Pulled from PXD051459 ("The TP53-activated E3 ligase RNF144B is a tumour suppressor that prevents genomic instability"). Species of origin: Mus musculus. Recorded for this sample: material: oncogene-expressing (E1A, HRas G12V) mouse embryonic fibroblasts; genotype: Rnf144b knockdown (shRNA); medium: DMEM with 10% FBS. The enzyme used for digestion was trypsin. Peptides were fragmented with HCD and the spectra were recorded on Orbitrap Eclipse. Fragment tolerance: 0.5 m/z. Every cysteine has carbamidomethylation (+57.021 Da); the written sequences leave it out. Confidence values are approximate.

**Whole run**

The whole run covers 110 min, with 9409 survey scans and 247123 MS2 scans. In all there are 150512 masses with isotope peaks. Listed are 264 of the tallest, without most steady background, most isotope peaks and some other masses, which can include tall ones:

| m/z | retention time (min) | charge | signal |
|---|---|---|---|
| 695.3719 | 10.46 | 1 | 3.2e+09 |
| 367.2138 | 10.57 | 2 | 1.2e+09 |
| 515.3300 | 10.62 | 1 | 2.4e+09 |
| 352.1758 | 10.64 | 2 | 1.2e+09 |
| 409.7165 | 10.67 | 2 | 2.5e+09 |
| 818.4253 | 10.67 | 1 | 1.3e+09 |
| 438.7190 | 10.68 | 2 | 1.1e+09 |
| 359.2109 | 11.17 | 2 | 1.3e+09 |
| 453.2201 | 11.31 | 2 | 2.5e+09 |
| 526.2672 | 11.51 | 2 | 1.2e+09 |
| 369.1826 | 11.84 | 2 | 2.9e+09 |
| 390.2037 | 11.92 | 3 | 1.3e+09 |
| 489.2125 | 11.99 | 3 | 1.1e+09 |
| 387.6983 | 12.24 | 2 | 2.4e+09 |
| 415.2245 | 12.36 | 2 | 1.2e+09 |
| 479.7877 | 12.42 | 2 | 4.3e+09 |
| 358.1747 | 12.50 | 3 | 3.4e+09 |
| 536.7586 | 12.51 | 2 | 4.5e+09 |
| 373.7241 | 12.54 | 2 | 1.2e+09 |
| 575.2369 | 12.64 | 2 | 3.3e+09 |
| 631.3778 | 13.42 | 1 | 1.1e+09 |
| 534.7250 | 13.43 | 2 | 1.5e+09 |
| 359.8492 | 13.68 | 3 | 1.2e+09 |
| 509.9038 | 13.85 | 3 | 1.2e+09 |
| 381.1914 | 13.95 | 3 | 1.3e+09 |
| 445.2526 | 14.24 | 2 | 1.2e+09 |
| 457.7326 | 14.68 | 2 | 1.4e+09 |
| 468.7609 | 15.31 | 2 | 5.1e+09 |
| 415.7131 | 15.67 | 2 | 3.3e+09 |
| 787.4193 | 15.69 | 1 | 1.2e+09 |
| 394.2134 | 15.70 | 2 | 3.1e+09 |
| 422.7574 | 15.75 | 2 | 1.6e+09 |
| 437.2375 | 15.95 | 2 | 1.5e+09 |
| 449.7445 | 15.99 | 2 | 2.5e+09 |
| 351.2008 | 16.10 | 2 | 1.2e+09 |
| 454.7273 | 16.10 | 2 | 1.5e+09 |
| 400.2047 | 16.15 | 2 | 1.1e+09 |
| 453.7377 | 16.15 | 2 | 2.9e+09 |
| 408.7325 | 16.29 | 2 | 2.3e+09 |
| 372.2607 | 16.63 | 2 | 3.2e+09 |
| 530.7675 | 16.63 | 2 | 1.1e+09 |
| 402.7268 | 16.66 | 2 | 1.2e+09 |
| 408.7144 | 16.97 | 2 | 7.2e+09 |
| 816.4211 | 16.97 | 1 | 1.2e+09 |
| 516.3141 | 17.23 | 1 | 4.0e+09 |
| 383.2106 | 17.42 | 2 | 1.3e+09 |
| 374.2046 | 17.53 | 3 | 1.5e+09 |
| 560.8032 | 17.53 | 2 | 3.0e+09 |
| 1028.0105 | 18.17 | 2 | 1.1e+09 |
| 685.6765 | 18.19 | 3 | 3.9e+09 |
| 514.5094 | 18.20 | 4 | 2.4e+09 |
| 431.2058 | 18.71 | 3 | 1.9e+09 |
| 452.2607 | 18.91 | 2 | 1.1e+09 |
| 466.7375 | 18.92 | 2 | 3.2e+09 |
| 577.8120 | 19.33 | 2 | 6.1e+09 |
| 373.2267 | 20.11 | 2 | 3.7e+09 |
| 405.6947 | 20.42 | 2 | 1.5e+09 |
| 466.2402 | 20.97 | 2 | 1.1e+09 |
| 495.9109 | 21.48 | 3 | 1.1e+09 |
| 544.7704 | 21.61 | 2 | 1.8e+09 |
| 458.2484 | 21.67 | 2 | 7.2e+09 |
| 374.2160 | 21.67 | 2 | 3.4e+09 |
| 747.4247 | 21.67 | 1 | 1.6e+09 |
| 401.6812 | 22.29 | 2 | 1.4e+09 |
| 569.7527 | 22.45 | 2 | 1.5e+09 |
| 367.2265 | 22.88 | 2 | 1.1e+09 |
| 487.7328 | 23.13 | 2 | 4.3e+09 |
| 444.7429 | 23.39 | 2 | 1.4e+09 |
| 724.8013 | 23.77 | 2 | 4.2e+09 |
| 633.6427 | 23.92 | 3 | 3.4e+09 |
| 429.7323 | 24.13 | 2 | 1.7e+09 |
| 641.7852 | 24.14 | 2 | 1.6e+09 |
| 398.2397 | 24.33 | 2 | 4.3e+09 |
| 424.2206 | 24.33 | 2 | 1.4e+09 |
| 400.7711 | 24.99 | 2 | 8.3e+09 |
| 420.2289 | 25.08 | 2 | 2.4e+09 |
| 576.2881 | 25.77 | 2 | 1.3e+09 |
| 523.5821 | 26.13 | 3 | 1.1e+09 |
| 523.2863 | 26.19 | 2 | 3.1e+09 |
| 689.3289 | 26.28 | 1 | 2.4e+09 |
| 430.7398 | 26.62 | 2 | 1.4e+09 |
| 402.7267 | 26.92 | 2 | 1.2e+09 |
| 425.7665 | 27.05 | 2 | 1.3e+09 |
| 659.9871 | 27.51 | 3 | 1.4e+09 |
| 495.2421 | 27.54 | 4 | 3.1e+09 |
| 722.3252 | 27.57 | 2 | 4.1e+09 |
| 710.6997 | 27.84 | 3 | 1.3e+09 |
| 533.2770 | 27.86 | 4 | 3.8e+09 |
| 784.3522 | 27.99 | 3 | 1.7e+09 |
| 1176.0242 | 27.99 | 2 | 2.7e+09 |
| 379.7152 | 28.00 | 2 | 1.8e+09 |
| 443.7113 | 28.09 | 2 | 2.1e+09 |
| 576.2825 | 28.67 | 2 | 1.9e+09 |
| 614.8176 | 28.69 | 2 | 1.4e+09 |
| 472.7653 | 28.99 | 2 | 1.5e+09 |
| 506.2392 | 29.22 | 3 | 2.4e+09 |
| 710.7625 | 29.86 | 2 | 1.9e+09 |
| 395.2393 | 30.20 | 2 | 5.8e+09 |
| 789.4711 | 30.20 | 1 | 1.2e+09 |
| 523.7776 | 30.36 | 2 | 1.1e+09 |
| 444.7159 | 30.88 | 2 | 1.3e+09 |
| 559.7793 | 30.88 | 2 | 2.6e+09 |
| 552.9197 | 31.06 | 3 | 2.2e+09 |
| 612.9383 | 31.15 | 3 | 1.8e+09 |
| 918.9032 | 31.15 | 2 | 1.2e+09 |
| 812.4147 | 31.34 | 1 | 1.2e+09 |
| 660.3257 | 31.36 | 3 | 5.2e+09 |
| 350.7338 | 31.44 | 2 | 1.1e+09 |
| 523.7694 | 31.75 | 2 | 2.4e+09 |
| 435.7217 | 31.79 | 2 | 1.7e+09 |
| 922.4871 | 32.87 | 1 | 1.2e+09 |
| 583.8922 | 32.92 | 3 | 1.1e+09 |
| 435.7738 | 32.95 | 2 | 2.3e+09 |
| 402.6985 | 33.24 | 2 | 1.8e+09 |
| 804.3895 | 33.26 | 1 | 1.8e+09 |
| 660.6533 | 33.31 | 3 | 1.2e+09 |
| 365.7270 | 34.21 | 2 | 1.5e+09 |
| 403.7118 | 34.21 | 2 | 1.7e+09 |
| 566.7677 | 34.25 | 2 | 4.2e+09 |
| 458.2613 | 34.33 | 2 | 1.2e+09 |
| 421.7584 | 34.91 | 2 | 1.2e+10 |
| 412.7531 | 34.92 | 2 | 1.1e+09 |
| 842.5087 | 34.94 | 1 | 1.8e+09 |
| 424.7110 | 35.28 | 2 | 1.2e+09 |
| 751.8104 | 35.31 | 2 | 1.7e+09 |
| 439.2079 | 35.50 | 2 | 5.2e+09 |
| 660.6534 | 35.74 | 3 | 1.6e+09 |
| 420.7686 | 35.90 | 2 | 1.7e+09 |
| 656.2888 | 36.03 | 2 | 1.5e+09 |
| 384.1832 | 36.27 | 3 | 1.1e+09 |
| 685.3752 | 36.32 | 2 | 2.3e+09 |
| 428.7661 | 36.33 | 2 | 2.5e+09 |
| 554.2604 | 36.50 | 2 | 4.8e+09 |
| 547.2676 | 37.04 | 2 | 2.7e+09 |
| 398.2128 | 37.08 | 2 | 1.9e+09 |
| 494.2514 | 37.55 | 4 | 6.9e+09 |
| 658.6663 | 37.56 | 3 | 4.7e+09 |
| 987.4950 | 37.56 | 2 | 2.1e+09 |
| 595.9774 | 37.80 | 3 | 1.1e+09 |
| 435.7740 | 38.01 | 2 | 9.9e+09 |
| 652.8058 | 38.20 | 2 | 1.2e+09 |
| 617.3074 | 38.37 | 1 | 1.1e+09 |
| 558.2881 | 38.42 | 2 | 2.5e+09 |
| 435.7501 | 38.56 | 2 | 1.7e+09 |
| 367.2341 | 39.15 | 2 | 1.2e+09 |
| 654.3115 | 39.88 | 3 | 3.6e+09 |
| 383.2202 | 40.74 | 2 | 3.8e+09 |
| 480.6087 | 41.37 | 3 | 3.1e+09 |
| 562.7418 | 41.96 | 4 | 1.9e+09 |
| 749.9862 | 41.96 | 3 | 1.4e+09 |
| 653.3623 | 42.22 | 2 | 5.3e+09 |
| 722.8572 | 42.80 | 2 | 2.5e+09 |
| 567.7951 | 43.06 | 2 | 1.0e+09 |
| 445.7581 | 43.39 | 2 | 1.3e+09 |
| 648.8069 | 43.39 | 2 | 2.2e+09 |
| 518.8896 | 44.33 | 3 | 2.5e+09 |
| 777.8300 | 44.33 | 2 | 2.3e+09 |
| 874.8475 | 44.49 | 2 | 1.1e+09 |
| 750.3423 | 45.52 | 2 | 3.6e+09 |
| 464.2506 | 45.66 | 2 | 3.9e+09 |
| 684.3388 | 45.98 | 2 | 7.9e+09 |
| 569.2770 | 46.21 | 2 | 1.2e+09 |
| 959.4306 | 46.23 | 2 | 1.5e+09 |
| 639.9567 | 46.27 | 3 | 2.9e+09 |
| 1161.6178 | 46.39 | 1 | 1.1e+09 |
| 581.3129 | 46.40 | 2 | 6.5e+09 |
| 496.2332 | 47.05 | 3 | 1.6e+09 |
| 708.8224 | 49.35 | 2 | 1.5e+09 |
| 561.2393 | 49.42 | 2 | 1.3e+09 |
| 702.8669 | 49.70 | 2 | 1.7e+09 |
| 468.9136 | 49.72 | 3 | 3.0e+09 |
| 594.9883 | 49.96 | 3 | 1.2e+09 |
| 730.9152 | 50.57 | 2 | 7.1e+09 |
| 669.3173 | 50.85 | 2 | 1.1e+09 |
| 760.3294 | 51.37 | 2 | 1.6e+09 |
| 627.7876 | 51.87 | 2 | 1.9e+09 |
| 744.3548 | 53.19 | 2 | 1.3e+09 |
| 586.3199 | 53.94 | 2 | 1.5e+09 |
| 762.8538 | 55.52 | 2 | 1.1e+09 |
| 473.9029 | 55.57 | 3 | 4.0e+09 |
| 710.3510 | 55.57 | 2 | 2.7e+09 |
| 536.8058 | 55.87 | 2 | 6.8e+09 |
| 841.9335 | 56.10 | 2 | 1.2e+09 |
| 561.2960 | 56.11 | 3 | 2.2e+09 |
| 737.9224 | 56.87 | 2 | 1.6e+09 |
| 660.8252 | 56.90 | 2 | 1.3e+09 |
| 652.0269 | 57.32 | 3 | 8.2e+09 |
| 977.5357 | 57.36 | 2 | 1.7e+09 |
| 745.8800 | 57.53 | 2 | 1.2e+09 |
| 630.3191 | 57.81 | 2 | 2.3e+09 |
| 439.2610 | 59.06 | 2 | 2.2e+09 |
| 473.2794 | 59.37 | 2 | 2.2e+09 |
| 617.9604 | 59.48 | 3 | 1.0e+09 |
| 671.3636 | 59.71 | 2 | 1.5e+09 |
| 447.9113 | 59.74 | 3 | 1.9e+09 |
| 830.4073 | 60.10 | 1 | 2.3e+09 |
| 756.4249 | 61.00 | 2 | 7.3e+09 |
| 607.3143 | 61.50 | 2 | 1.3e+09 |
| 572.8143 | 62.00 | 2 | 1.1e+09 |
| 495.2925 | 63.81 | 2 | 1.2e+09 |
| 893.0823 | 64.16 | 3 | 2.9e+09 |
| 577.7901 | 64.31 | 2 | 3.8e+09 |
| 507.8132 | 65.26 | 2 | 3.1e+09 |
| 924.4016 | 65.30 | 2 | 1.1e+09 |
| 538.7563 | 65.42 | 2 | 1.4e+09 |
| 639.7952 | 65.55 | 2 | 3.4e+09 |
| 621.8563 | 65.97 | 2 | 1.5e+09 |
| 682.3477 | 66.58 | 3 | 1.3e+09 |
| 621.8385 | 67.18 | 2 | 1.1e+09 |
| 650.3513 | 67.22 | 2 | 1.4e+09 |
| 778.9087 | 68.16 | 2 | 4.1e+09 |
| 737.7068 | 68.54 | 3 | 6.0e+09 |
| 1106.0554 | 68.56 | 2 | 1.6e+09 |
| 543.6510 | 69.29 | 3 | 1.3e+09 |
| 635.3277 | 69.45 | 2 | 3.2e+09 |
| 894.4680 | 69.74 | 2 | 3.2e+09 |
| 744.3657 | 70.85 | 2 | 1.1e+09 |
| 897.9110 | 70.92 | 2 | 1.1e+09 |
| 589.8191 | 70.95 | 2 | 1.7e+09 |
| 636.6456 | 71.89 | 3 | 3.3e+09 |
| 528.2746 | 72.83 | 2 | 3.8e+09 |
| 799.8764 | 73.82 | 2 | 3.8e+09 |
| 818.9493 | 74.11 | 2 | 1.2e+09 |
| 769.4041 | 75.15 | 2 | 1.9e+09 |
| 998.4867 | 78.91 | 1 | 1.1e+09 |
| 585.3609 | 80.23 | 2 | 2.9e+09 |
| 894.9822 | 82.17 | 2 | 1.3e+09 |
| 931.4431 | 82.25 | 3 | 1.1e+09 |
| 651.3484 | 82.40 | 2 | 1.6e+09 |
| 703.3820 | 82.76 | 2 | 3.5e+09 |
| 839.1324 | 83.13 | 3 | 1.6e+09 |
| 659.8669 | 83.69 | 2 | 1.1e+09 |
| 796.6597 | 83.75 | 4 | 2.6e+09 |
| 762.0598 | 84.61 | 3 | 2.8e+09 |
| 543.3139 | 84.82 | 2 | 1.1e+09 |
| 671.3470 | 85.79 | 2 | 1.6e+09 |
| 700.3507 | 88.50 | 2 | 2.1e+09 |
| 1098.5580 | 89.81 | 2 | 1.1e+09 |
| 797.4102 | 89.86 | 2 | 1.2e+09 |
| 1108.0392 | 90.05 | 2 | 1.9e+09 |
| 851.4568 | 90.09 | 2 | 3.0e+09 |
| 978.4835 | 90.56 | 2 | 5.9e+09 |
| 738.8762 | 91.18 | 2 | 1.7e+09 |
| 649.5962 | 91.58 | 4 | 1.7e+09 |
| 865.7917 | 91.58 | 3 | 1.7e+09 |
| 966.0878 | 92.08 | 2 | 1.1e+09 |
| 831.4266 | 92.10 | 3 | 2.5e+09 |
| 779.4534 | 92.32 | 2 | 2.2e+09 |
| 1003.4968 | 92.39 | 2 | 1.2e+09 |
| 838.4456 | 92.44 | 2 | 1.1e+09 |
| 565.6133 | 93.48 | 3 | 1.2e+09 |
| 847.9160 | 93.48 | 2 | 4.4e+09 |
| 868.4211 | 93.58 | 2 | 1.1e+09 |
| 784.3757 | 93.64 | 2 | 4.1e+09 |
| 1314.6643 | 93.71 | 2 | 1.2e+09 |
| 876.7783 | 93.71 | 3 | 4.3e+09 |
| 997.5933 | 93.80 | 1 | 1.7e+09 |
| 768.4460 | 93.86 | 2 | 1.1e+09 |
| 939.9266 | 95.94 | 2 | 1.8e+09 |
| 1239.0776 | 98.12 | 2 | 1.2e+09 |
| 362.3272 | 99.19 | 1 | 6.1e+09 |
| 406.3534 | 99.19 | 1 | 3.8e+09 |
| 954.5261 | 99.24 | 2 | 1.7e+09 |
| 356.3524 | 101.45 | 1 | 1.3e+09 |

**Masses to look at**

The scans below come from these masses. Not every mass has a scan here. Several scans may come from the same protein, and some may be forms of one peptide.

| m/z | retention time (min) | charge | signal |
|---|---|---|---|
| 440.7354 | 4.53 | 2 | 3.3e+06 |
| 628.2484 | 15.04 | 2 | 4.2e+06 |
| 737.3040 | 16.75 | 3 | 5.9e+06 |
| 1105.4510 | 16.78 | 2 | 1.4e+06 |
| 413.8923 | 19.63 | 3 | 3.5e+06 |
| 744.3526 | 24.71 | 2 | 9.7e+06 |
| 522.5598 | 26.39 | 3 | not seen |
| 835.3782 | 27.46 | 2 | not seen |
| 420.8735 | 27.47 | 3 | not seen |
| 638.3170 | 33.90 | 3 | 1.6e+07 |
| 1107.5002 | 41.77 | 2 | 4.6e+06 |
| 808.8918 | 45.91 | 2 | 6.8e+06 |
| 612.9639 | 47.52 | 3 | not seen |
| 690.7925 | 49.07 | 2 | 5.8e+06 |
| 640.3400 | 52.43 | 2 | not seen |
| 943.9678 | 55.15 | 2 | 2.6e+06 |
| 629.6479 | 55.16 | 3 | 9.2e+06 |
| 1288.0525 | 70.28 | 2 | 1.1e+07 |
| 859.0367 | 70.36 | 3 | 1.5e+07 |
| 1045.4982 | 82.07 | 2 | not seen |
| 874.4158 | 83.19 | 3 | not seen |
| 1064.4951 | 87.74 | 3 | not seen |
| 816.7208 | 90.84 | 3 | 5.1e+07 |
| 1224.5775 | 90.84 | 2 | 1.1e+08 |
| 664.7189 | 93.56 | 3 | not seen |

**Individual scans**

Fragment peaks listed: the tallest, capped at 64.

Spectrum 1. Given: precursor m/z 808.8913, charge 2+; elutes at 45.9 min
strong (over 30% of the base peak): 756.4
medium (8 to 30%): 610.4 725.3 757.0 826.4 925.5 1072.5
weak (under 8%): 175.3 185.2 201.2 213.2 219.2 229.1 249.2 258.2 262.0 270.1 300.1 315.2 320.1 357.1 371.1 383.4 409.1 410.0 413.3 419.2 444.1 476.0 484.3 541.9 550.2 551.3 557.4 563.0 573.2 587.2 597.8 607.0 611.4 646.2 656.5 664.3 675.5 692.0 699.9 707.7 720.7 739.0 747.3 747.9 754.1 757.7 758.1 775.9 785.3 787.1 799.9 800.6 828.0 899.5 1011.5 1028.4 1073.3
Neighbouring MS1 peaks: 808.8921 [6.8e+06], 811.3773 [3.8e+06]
Proposed peptide: VLGSSTFVTN(+0.98)SSSSSR
How sure: 0.95
Other candidates: -
Source protein: PCNA-associated factor (Pclaf, Q9CQX4)
Peak assignments: a2 (185.2), b2 (213.2), b3 (270.1), b4 (357.1), y4-NH3 (419.2), y6 (610.4), y6 iso1 (611.4), y7 (725.3), y8 (826.4), y9 (925.5), y10 (1072.5)

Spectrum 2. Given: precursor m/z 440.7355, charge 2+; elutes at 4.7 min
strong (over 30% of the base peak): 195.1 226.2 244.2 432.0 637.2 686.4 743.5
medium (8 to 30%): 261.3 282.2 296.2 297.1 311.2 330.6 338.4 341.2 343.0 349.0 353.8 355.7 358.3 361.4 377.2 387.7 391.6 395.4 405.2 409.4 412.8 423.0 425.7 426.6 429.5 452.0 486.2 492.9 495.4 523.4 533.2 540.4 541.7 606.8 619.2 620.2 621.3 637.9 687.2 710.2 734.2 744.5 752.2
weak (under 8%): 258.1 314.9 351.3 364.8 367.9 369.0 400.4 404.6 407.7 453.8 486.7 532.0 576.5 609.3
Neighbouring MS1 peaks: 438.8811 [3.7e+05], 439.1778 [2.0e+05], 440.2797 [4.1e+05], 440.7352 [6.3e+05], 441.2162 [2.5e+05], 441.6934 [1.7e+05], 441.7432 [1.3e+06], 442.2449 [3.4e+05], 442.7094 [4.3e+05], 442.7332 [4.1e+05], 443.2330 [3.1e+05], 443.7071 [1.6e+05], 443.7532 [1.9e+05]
Proposed peptide: HGSLGANPK
How sure: 0.99
Other candidates: -
Source protein: Fructose-2,6-bisphosphatase TIGAR (Tigar, Q8BZA9)
Peak assignments: b2 (195.1), y2-H2O (226.2), y2 (244.2), b3 (282.2), y3-NH3 (341.2), y3 (358.3), b4-H2O (377.2), b4 (395.4), y4 (429.5), p-H2O^2 (432.0), y5 (486.2), b6 (523.4), a7 (609.3), b7 (637.2), y7 (686.4), y8 (743.5), y8 iso1 (744.5)

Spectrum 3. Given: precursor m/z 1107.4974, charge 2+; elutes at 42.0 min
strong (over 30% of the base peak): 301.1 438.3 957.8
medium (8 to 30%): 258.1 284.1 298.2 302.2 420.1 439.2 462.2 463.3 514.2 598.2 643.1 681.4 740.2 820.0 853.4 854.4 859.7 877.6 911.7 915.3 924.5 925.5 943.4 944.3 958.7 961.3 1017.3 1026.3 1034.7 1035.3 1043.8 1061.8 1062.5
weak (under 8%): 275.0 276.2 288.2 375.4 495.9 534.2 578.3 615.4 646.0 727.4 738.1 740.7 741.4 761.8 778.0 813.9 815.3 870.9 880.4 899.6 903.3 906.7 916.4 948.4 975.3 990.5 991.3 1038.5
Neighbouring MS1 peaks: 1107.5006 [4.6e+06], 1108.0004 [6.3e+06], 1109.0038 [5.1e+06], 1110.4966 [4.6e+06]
Proposed peptide: YHHCTDEPLHAIYDSVEK
How sure: 0.99
Other candidates: -
Source protein: Asparagine synthetase [glutamine-hydrolyzing] (Asns, Q61024)
Peak assignments: y2-H2O (258.1), y2 (276.2), b2 (301.1), y3 (375.4), b3-H2O (420.1), b3 (438.3), b3 iso1 (439.2), y4 (462.2), b4 (598.2), b11^2 or b5-H2O (681.4), y6 (740.2), y7 (853.4), y7 iso1 (854.4), a7 (915.3), y8 (924.5), b7 (943.4), y16^2 (957.8), b17^2 (1034.7)

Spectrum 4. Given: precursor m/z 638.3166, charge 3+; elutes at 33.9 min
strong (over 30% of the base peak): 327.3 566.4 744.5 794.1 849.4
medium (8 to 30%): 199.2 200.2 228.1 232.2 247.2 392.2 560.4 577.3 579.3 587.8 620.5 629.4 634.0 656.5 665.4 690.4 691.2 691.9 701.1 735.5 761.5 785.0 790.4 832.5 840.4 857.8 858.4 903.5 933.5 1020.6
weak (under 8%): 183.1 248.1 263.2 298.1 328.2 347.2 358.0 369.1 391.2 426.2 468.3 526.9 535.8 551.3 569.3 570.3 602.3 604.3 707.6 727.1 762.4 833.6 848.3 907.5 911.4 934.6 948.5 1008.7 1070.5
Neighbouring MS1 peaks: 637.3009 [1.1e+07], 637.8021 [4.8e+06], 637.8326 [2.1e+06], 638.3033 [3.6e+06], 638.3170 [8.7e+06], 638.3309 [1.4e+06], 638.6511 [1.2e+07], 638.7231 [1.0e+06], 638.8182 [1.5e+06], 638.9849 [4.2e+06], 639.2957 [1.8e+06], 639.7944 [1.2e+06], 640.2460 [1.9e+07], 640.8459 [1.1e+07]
Proposed peptide: VVQVSAGDSHTAALTEDGR
How sure: 0.99
Other candidates: -
Source protein: Regulator of chromosome condensation (Rcc1, Q8VE37)
Peak assignments: b2 (199.2), y2 (232.2), b3 (327.3), y3 (347.2), b4 (426.2), y10-H2O^2 (526.9), y10^2 (535.8), b6-H2O or y17-H2O^3 (566.4), y11-H2O^2 (570.3), y5 (577.3), y11^2 (579.3), y13-H2O^2 (656.5), y13^2 (665.4), y6 (690.4), y14-H2O^2 (691.9), y14^2 (701.1), y15-H2O^2 (735.5), y15^2 (744.5), y7 (761.5), y7 iso1 (762.4), y16-H2O^2 (785.0), y16^2 (794.1), y8 (832.5), y8 iso1 (833.6), y17-H2O^2 or y17-NH3^2 (849.4), y17^2 (857.8), y18^2 (907.5), y9 (933.5), y9 iso1 (934.6), y10 (1070.5)

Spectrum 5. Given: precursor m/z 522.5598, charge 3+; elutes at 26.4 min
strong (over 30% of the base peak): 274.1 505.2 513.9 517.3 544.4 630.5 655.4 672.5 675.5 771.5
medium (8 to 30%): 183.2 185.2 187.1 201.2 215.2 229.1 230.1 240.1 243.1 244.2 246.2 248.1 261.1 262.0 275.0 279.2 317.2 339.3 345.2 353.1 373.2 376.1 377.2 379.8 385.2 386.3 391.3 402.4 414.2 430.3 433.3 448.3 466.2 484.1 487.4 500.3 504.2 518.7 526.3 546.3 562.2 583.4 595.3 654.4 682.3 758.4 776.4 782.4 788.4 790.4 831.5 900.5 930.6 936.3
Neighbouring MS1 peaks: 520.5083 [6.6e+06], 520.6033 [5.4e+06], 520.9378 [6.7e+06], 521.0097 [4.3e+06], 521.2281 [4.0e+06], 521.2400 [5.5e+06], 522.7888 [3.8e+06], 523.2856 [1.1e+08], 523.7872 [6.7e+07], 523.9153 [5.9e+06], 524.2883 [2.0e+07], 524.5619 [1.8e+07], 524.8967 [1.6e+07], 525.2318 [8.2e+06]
Proposed peptide: CSHVVGEDSFASDR
How sure: 0.90
Other candidates: -
Source protein: Wings apart-like protein homolog (Wapl, Q65Z40)
Peak assignments: b2-H2O (230.1), b2 (248.1), b3 or b7^2 (385.2), y4 (448.3), b4-H2O (466.2), b4 (484.1), b5 (583.4), y5 or b11^2 (595.3), y6 (682.3)

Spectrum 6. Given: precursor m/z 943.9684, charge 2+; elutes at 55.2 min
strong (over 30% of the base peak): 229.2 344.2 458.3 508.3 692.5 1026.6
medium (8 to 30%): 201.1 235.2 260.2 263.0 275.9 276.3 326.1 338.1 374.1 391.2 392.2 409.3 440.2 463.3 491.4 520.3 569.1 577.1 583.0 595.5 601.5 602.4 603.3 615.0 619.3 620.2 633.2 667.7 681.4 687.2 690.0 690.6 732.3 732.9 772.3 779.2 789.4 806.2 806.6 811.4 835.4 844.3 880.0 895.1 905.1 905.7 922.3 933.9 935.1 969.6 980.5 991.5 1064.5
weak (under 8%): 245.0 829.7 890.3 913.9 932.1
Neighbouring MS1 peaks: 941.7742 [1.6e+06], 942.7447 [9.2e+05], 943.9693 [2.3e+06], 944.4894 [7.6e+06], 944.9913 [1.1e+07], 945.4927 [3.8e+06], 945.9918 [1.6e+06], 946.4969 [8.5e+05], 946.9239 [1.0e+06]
Proposed peptide: VEDFQIEGYNPHPTIK
How sure: 0.99
Other candidates: -
Source protein: Thymidylate synthase (Tyms, P07607)
Peak assignments: a2 (201.1), b2 (229.2), y2 (260.2), b3-H2O (326.1), b3 (344.2), y4 (458.3), a4 (463.3), y5 (595.5), b5-NH3 (602.4), b5 (619.3), b5 iso1 (620.2), y6 (692.5), b6 (732.3), y7 (806.6), p-H2O^2 (935.1), y8 (969.6), y9 (1026.6), b9-NH3 (1064.5)

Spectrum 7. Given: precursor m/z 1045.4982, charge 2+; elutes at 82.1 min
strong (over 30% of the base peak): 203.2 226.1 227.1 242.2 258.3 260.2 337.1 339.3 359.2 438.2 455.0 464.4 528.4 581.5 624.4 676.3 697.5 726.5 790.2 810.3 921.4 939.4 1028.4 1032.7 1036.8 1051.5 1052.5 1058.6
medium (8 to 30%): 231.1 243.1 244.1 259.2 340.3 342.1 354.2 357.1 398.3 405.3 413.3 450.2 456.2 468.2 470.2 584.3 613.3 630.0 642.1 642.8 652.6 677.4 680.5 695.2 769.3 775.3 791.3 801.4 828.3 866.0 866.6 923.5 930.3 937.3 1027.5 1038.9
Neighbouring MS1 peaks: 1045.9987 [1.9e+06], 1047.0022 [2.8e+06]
Proposed peptide: no confident match

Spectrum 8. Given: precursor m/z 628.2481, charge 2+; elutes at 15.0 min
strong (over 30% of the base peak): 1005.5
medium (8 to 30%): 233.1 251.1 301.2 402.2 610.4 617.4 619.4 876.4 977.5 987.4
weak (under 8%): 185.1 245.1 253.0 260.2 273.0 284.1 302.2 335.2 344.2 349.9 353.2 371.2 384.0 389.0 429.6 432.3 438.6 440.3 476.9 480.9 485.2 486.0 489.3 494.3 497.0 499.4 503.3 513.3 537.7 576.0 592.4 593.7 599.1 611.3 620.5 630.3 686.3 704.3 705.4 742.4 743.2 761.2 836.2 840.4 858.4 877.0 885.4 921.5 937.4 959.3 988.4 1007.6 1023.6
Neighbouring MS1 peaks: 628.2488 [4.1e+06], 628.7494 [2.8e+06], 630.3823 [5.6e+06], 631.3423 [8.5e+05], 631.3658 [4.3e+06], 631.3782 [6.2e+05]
Proposed peptide: YHTSQSGDEMT
How sure: 0.99
Other candidates: -
Source protein: Heat shock protein HSP 90-beta (Hsp90ab1, P11499)
Peak assignments: y2-H2O (233.1), y2 (251.1), b2 (301.2), b3 (402.2), b4 (489.3), b5 (617.4), p-H2O^2 (619.4), b6-H2O (686.3), b6 (704.3), b8-H2O (858.4), b8 (876.4), y9-H2O (937.4), a9 (977.5), b9-H2O (987.4), b9 (1005.5)

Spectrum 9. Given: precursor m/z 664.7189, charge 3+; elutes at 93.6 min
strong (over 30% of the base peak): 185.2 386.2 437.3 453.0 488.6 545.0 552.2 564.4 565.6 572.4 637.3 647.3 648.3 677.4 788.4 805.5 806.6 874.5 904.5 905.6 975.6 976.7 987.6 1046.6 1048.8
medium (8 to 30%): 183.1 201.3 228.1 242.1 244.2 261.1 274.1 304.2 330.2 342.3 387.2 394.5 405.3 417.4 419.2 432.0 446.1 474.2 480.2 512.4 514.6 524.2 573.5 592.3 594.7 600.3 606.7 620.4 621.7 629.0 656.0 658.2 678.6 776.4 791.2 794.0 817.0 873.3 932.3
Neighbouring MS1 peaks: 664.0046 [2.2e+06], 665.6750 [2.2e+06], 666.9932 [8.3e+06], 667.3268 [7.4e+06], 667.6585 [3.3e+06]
Proposed peptide: LAGQVHAVQALVQLFLER
How sure: 0.99
Other candidates: -
Source protein: Wings apart-like protein homolog (Wapl, Q65Z40)
Peak assignments: b2 (185.2), b3 (242.1), y2 (304.2), a4 (342.3), y3 (417.4), b9^2 (453.0), b10^2 (488.6), y9^2 or b11^2 (545.0), y4 (564.4), b12^2 (594.7), y5 or b7 (677.4), b8 (776.4), b15^2 (788.4), y6 (805.5), b10 (975.6), b10 iso1 (976.7)

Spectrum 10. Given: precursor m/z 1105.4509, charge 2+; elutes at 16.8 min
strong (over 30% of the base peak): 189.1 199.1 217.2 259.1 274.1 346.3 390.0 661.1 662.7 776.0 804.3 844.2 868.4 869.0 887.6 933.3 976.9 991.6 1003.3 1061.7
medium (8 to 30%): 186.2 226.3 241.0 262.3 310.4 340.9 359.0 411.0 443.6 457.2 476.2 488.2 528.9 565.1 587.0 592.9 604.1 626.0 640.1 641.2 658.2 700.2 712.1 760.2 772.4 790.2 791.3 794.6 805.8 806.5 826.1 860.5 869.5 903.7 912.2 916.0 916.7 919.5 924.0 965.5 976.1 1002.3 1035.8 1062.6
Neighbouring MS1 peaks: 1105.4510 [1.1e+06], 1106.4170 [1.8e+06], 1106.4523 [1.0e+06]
Proposed peptide: EESEEGNSAESAAEERDQDK
How sure: 0.99
Other candidates: -
Source protein: DNA (cytosine-5)-methyltransferase 1 (Dnmt1, P13864)
Peak assignments: b2-H2O (241.0), b2 (259.1), y2 (262.3), b3 (346.3), y3 (390.0), b4-H2O (457.2), y4-NH3 (488.2), b5 (604.1), b6 or y5 (661.1), y6-H2O (772.4), y6 (790.2), y15^2 (804.3), y16^2 (868.4), y7 (919.5), b9 (933.3), y18^2 (976.9), y9 (1061.7), y9 iso1 (1062.6)

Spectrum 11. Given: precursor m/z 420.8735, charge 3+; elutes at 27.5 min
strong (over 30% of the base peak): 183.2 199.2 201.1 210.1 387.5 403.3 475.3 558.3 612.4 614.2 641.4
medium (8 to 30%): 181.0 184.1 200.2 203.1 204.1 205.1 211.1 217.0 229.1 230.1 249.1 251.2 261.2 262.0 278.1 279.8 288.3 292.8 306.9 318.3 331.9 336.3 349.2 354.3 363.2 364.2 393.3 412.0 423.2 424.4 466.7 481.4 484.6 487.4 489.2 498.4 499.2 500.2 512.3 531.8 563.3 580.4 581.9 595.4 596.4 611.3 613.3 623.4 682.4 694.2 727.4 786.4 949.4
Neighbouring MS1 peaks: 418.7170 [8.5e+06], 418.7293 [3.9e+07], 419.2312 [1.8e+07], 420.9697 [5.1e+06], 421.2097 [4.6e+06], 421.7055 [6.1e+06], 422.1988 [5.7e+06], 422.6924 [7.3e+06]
Proposed peptide: TPIYDLHCNK
How sure: 0.99
Other candidates: -
Source protein: BCAS3 microtubule associated cell migration factor (Bcas3, Q8CCN5)
Peak assignments: b2 (199.2), y2 (261.2), y4^2 (279.8), y5^2 (336.3), y9^3 (387.5), y3-H2O (403.3), b4 or y7^2 (475.3), y8^2 (531.8), y4 (558.3), y9^2 (580.4), y6 (786.4), y7 (949.4)

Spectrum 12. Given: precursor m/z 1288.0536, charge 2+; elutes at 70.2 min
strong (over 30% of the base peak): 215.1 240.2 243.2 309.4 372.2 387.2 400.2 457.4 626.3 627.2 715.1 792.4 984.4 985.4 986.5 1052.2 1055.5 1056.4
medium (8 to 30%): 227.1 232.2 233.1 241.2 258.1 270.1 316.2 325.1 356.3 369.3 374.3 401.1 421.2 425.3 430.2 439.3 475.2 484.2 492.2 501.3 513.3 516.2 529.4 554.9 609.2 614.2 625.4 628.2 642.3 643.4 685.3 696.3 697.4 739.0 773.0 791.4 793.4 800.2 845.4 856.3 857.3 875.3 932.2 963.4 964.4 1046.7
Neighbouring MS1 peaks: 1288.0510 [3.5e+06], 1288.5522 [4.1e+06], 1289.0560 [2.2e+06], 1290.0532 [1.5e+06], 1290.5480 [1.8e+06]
Proposed peptide: ELMTPAACPEPPPEAPSDGDHDEL
How sure: 0.90
Other candidates: -
Source protein: Glucosidase 2 subunit beta (Prkcsh, O08795)
Peak assignments: a2 (215.1), b2 (243.2), b3-H2O (356.3), b3 (374.3), b4-H2O (457.4), b4 (475.2), y4 (513.3), b6-H2O (625.4), y6 (685.3), b7-H2O (696.3), y7 (800.2), b8-H2O (856.3), y9 (984.4), y10 (1055.5), y10 iso1 (1056.4)

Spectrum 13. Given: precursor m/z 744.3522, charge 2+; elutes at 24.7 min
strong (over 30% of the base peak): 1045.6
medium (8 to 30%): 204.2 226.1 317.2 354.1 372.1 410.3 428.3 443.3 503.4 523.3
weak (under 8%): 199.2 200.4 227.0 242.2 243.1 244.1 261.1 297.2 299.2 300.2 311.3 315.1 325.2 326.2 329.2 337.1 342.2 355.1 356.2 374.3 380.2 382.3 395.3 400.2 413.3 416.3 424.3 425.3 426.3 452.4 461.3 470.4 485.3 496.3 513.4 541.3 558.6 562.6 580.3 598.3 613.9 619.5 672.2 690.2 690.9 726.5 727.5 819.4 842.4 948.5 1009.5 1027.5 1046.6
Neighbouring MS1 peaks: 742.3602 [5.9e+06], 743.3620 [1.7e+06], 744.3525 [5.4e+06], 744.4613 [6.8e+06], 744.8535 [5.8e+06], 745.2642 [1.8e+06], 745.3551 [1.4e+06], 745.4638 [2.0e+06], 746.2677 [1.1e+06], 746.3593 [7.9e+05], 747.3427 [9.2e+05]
Proposed peptide: ENQAPEEAGTSGLGK
How sure: 0.99
Other candidates: -
Source protein: PCNA-associated factor (Pclaf, Q9CQX4)
Peak assignments: y2 (204.2), b2-H2O (226.1), y3-H2O (299.2), y3-NH3 (300.2), y3 (317.2), b3-H2O (354.1), b3 (372.1), y4 (374.3), y9^2 (410.3), b4-H2O (425.3), b4 (443.3), y5 (461.3), b5-NH3 or y11^2 (523.3), y7 (619.5), y9 (819.4), y10 (948.5), b10-H2O (1009.5), y11 (1045.6), y11 iso1 (1046.6)

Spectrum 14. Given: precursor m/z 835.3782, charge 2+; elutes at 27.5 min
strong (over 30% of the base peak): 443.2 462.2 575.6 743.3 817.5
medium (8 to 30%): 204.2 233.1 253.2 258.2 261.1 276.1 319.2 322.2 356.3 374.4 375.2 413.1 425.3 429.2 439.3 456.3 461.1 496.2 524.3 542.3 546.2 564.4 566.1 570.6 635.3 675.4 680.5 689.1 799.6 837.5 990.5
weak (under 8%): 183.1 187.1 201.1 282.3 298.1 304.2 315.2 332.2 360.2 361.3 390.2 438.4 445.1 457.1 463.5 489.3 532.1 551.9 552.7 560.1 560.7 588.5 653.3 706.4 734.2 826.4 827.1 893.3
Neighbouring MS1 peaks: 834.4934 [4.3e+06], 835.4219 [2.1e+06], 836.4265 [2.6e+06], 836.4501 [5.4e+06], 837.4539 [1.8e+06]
Proposed peptide: AIHDENPSMEGGIN(+0.98)GK
How sure: 0.98
Other candidates: -
Source protein: DNA (cytosine-5)-methyltransferase 1 (Dnmt1, P13864)
Peak assignments: y2-NH3 (187.1), y2 (204.2), b3-H2O (304.2), y3 (319.2), b3 (322.2), y5 (489.3), y6 (546.2), b5 (566.1), y7 (675.4), b6 (680.5), y14^2 (743.3), p-H2O^2 (826.4), y9 (893.3), y10 (990.5)

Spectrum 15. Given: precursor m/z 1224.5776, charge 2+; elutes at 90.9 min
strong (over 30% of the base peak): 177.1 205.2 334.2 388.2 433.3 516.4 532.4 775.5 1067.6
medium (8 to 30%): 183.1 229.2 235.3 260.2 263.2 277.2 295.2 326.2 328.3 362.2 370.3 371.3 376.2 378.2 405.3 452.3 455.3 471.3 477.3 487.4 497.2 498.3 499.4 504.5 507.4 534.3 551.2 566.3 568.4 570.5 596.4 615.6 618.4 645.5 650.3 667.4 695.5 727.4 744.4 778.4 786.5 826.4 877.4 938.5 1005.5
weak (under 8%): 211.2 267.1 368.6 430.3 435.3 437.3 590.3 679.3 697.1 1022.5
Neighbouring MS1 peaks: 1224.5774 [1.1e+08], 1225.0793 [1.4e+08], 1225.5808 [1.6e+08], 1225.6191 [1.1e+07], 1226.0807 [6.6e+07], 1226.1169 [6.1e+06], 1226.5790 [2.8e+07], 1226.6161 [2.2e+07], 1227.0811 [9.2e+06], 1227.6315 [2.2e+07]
Proposed peptide: GFEVVYMTEPIDEYCVQQLK
How sure: 0.99
Other candidates: -
Source protein: Heat shock protein HSP 90-beta (Hsp90ab1, P11499)
Peak assignments: a2 (177.1), b2 (205.2), y2 (260.2), b3 (334.2), y3-H2O (370.3), y3 (388.2), a4 (405.3), b4 (433.3), y4-NH3 (499.4), y4 (516.4), b5 (532.4), y5 (615.6), a6 (667.4), b6 (695.5), y11^2 (697.1), y6 (775.5), b7 (826.4), y7 (938.5), y8 (1067.6)

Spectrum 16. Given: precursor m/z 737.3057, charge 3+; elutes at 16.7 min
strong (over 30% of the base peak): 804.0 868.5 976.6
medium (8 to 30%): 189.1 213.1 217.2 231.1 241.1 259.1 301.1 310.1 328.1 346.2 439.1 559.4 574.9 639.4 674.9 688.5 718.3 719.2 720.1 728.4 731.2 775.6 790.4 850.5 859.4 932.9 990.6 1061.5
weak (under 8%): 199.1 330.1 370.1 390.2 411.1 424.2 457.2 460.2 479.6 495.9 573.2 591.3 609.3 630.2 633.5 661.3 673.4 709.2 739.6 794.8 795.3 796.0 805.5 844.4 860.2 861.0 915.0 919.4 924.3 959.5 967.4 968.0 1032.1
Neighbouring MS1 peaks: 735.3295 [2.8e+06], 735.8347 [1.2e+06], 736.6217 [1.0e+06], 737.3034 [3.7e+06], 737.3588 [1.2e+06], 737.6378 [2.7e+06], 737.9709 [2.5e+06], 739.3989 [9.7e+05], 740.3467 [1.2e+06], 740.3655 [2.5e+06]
Same neutral mass as scan 10, at another charge and at about the same time. Recurring here: scan 10's b3, y3, y6, y7, y9, y15^2, y16^2 and y18^2.
Proposed peptide: EESEEGNSAESAAEERDQDK
How sure: 0.99
Other candidates: -
Source protein: DNA (cytosine-5)-methyltransferase 1 (Dnmt1, P13864)
Peak assignments: a2 (231.1), b2-H2O (241.1), b2 (259.1), b3-H2O (328.1), b3 (346.2), y3 (390.2), b4-H2O (457.2), y8^2 (495.9), y10^2 (574.9), y11^2 (639.4), y12^2 (674.9), y13^2 (718.3), y14^2 or b15^2 (775.6), y6 (790.4), y15^2 (804.0), y16-H2O^2 (859.4), y16^2 (868.5), y7 (919.4), y17^2 (932.9), y18^2 (976.6), y8 (990.6), y9 (1061.5)

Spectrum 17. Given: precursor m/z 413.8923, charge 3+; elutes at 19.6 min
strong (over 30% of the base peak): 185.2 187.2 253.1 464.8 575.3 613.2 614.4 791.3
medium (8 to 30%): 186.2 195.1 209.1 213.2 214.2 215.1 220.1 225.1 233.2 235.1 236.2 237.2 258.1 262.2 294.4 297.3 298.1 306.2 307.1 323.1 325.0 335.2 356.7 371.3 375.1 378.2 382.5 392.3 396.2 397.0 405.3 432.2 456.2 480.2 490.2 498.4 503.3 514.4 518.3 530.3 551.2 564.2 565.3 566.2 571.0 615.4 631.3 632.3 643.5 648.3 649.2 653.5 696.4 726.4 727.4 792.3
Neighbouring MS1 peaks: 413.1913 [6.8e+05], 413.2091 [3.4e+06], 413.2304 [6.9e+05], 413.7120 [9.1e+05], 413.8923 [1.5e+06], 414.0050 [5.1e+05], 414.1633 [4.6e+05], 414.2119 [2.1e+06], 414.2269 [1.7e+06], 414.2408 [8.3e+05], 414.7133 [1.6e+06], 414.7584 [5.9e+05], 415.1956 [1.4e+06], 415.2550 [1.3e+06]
Proposed peptide: VLVHCQAGISR
How sure: 0.99
Other candidates: -
Source protein: Dual specificity protein phosphatase 4 (Dusp4, Q8BFV3) (or a close relative)
Peak assignments: a2 (185.2), b2-H2O (195.1), b2 (213.2), b4^2 (225.1), y2 (262.2), y3 (375.1), y4 (432.2), y8^2 (464.8), y5 (503.3), y9^2 (514.4), y10^2 (571.0), y6 (631.3), y6 iso1 (632.3), y7 (791.3), y7 iso1 (792.3)

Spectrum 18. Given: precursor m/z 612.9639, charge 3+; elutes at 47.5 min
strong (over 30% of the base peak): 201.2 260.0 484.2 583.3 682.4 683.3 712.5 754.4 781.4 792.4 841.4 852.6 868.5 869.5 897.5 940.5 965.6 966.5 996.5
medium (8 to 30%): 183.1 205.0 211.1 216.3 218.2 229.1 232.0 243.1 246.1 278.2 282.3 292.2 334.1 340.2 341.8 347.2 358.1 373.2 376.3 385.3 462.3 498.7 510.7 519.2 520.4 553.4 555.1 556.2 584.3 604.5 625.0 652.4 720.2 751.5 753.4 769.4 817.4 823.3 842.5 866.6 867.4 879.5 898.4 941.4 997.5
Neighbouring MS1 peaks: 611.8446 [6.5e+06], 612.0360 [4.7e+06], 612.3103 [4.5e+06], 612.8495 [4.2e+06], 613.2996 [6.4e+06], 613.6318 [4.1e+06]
Proposed peptide: HAQFVVSQVESYDEAK
How sure: 0.99
Other candidates: -
Source protein: DNA (cytosine-5)-methyltransferase 1 (Dnmt1, P13864)
Peak assignments: y2 (218.2), b5^2 (292.2), b6^2 (341.8), y3 (347.2), b7^2 (385.3), y4 (462.3), b4 (484.2), b9^2 (498.7), b5 (583.3), b5 iso1 (584.3), b6 (682.4), y6 (712.5), b7 (769.4), y7-H2O (823.3), y7 (841.4), y7 iso1 (842.5), b8-H2O (879.5), b8 (897.5), b8 iso1 (898.4), y8 (940.5), y8 iso1 (941.4), b9 (996.5), b9 iso1 (997.5)

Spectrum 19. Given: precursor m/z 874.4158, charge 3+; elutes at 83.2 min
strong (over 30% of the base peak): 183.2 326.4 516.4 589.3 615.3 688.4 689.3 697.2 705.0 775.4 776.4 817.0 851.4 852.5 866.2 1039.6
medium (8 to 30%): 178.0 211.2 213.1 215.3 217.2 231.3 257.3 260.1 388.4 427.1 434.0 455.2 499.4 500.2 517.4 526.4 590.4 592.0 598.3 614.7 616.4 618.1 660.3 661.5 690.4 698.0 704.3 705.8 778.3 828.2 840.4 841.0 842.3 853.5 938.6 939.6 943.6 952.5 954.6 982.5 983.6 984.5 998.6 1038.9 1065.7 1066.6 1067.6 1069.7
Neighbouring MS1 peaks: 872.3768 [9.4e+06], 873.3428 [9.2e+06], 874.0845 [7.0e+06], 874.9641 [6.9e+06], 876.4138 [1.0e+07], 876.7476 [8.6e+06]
Proposed peptide: RGFEVVYM(+15.99)TEPIDEYCVQQLK at M+1
How sure: 0.40
Other candidates: RGFEVVYM(+15.99)TEPIDEYCVQ(+0.98)QLK (0.25); RGFEVVYM(+15.99)TEPIDEYCVQQ(+0.98)LK (0.05); anything else (0.30)
Source protein: Heat shock protein HSP 90-beta (Hsp90ab1, P11499), if the peptide is right
Peak assignments for the leading candidate: y2 (260.1), y3 or y6^2 (388.4), y4 (516.4), b5 (589.3), y9^2 (592.0), b10^2 (614.7), y5 (615.3), y5 iso1 (616.4), b6 (688.4), y11^2 (697.2), y6 (775.4), b7 (851.4), y7 (938.6), y7 iso1 (939.6), y8 (1067.6)

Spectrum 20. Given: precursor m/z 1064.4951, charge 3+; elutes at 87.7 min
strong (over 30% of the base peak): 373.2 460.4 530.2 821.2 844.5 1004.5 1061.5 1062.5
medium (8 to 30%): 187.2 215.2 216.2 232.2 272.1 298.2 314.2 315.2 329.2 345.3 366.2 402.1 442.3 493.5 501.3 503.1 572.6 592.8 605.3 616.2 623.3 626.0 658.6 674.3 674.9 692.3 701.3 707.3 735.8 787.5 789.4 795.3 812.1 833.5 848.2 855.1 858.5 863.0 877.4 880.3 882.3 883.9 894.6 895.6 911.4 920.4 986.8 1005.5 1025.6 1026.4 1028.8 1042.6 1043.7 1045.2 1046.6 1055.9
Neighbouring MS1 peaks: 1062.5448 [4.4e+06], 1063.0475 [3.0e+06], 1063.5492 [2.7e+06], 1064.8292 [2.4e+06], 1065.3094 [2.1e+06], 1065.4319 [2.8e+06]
Proposed peptide: VASGN(+0.98)DHLVMLTNDGDLYTLGCGEQGQLGR
How sure: 0.85
Other candidates: anything else (0.15)
Source protein: Regulator of chromosome condensation (Rcc1, Q8VE37)
Peak assignments: y2 (232.2), y3 (345.3), y5 (530.2), y7 (787.5), b8 (795.3), b16-H2O^2 (812.1), b16^2 (821.2), y8 (844.5), b9 (894.6), y9 (1004.5), y9 iso1 (1005.5), b10 (1025.6), y10 (1061.5), y10 iso1 (1062.5)

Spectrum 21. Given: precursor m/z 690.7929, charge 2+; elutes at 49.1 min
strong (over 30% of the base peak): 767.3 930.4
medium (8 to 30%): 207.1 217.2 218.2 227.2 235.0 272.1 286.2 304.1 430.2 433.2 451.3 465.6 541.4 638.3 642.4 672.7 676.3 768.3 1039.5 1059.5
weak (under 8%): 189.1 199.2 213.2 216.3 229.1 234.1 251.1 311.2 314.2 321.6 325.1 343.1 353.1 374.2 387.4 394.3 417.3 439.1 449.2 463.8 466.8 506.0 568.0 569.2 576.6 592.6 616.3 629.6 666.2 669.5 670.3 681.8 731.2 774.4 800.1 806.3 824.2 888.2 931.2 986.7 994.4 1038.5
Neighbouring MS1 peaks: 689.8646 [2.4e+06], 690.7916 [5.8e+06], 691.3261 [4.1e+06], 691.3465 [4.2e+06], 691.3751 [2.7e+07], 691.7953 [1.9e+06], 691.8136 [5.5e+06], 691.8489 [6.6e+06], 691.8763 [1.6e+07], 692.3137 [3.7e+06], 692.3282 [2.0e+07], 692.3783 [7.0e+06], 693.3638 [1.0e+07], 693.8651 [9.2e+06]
Proposed peptide: FSSEYPEFCSK
How sure: 0.99
Other candidates: -
Source protein: Dual specificity protein phosphatase 4 (Dusp4, Q8BFV3)
Peak assignments: a2 (207.1), y2-NH3 or b2-H2O (217.2), y2 (234.1), b2 (235.0), b3-H2O (304.1), y3 (394.3), b4-H2O (433.2), b4 (451.3), y7^2 (465.6), y4 (541.4), y5 (670.3), p-H2O^2 (681.8), y6 (767.3), y6 iso1 (768.3), y7 (930.4), y8 (1059.5)

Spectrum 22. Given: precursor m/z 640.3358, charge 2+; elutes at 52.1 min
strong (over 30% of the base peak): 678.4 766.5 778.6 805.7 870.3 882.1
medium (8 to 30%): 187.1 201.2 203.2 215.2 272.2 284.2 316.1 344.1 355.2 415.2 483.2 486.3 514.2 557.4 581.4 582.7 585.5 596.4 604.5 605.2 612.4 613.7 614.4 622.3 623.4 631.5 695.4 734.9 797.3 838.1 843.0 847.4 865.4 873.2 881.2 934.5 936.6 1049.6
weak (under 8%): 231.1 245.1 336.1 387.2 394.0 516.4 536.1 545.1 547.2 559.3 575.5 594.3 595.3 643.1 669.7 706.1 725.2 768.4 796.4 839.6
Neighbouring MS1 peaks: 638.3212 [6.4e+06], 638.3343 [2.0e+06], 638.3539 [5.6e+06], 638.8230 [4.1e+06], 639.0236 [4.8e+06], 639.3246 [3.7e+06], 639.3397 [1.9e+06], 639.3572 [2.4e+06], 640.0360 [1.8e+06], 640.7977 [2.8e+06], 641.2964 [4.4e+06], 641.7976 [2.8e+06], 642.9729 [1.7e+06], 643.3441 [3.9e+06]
Proposed peptide: VDEAVAVLQAHQ
How sure: 0.99
Other candidates: -
Source protein: Polyadenylate-binding protein 1 (Pabpc1, P29341)
Peak assignments: a2 (187.1), b2 (215.2), y2 (284.2), a3 (316.1), b3 (344.1), y3 (355.2), a4 (387.2), b4 (415.2), y4 (483.2), a5 (486.3), b5 (514.2), y5 (596.4), p-H2O^2 (631.5), y6 (695.4), y7 (766.5), b8 (797.3), y8 (865.4), y9 (936.6)

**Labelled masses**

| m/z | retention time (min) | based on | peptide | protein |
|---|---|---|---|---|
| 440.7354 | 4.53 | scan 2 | HGSLGANPK | Tigar |
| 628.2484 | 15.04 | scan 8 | YHTSQSGDEMT | Hsp90ab1 |
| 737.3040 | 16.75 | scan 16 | EESEEGNSAESAAEERDQDK | Dnmt1 |
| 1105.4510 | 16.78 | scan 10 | EESEEGNSAESAAEERDQDK | Dnmt1 |
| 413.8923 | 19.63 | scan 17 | VLVHCQAGISR | Dusp4 (or a close relative) |
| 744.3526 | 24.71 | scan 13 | ENQAPEEAGTSGLGK | Pclaf |
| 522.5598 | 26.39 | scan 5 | CSHVVGEDSFASDR | Wapl |
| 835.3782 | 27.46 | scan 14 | AIHDENPSMEGGIN(+0.98)GK | Dnmt1 |
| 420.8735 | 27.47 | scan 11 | TPIYDLHCNK | Bcas3 |
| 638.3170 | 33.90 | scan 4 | VVQVSAGDSHTAALTEDGR | Rcc1 |
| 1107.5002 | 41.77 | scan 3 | YHHCTDEPLHAIYDSVEK | Asns |
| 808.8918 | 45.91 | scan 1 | VLGSSTFVTN(+0.98)SSSSSR | Pclaf |
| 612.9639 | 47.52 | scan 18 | HAQFVVSQVESYDEAK | Dnmt1 |
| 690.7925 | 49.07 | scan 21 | FSSEYPEFCSK | Dusp4 |
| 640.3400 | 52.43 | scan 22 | VDEAVAVLQAHQ | Pabpc1 |
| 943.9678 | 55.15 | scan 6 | VEDFQIEGYNPHPTIK | Tyms |
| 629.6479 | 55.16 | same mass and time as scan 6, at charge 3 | VEDFQIEGYNPHPTIK | Tyms |
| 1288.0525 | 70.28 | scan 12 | ELMTPAACPEPPPEAPSDGDHDEL | Prkcsh |
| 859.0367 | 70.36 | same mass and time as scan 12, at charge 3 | ELMTPAACPEPPPEAPSDGDHDEL | Prkcsh |
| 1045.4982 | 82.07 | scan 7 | unknown | - |
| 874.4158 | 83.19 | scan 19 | RGFEVVYM(+15.99)TEPIDEYCVQQLK at M+1 (only a guess) | Hsp90ab1, if the peptide is right |
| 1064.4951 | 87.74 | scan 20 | VASGN(+0.98)DHLVMLTNDGDLYTLGCGEQGQLGR | Rcc1 |
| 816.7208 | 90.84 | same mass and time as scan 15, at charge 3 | GFEVVYMTEPIDEYCVQQLK | Hsp90ab1 |
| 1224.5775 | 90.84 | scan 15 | GFEVVYMTEPIDEYCVQQLK | Hsp90ab1 |
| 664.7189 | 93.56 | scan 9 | LAGQVHAVQALVQLFLER | Wapl |

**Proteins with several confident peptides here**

- Scans 1 and 13: 2 peptides of PCNA-associated factor (Pclaf, Q9CQX4). These scans cover residues 25-40 and 78-92 of its 110 residues.
- Scans 4 and 20: 2 peptides of Regulator of chromosome condensation (Rcc1, Q8VE37). These scans cover residues 121-139 and 177-206 of its 421 residues.
- Scans 5 and 9: 2 peptides of Wings apart-like protein homolog (Wapl, Q65Z40). These scans cover residues 119-132 and 1036-1053 of its 1200 residues.
- Scans 8 and 15: 2 peptides of Heat shock protein HSP 90-beta (Hsp90ab1, P11499). These scans cover residues 457-467 and 507-526 of its 724 residues. Scan 19 may belong here too.
- Scans 10, 14, 16 and 18: 3 peptides of DNA (cytosine-5)-methyltransferase 1 (Dnmt1, P13864). These scans cover residues 180-199, 447-462 and 559-574 of its 1620 residues.
- Scans 17 and 21: 2 peptides of Dual specificity protein phosphatase 4 (Dusp4, Q8BFV3). These scans cover residues 154-164 and 280-290 of its 398 residues. 1 of the peptides could also come from a close relative.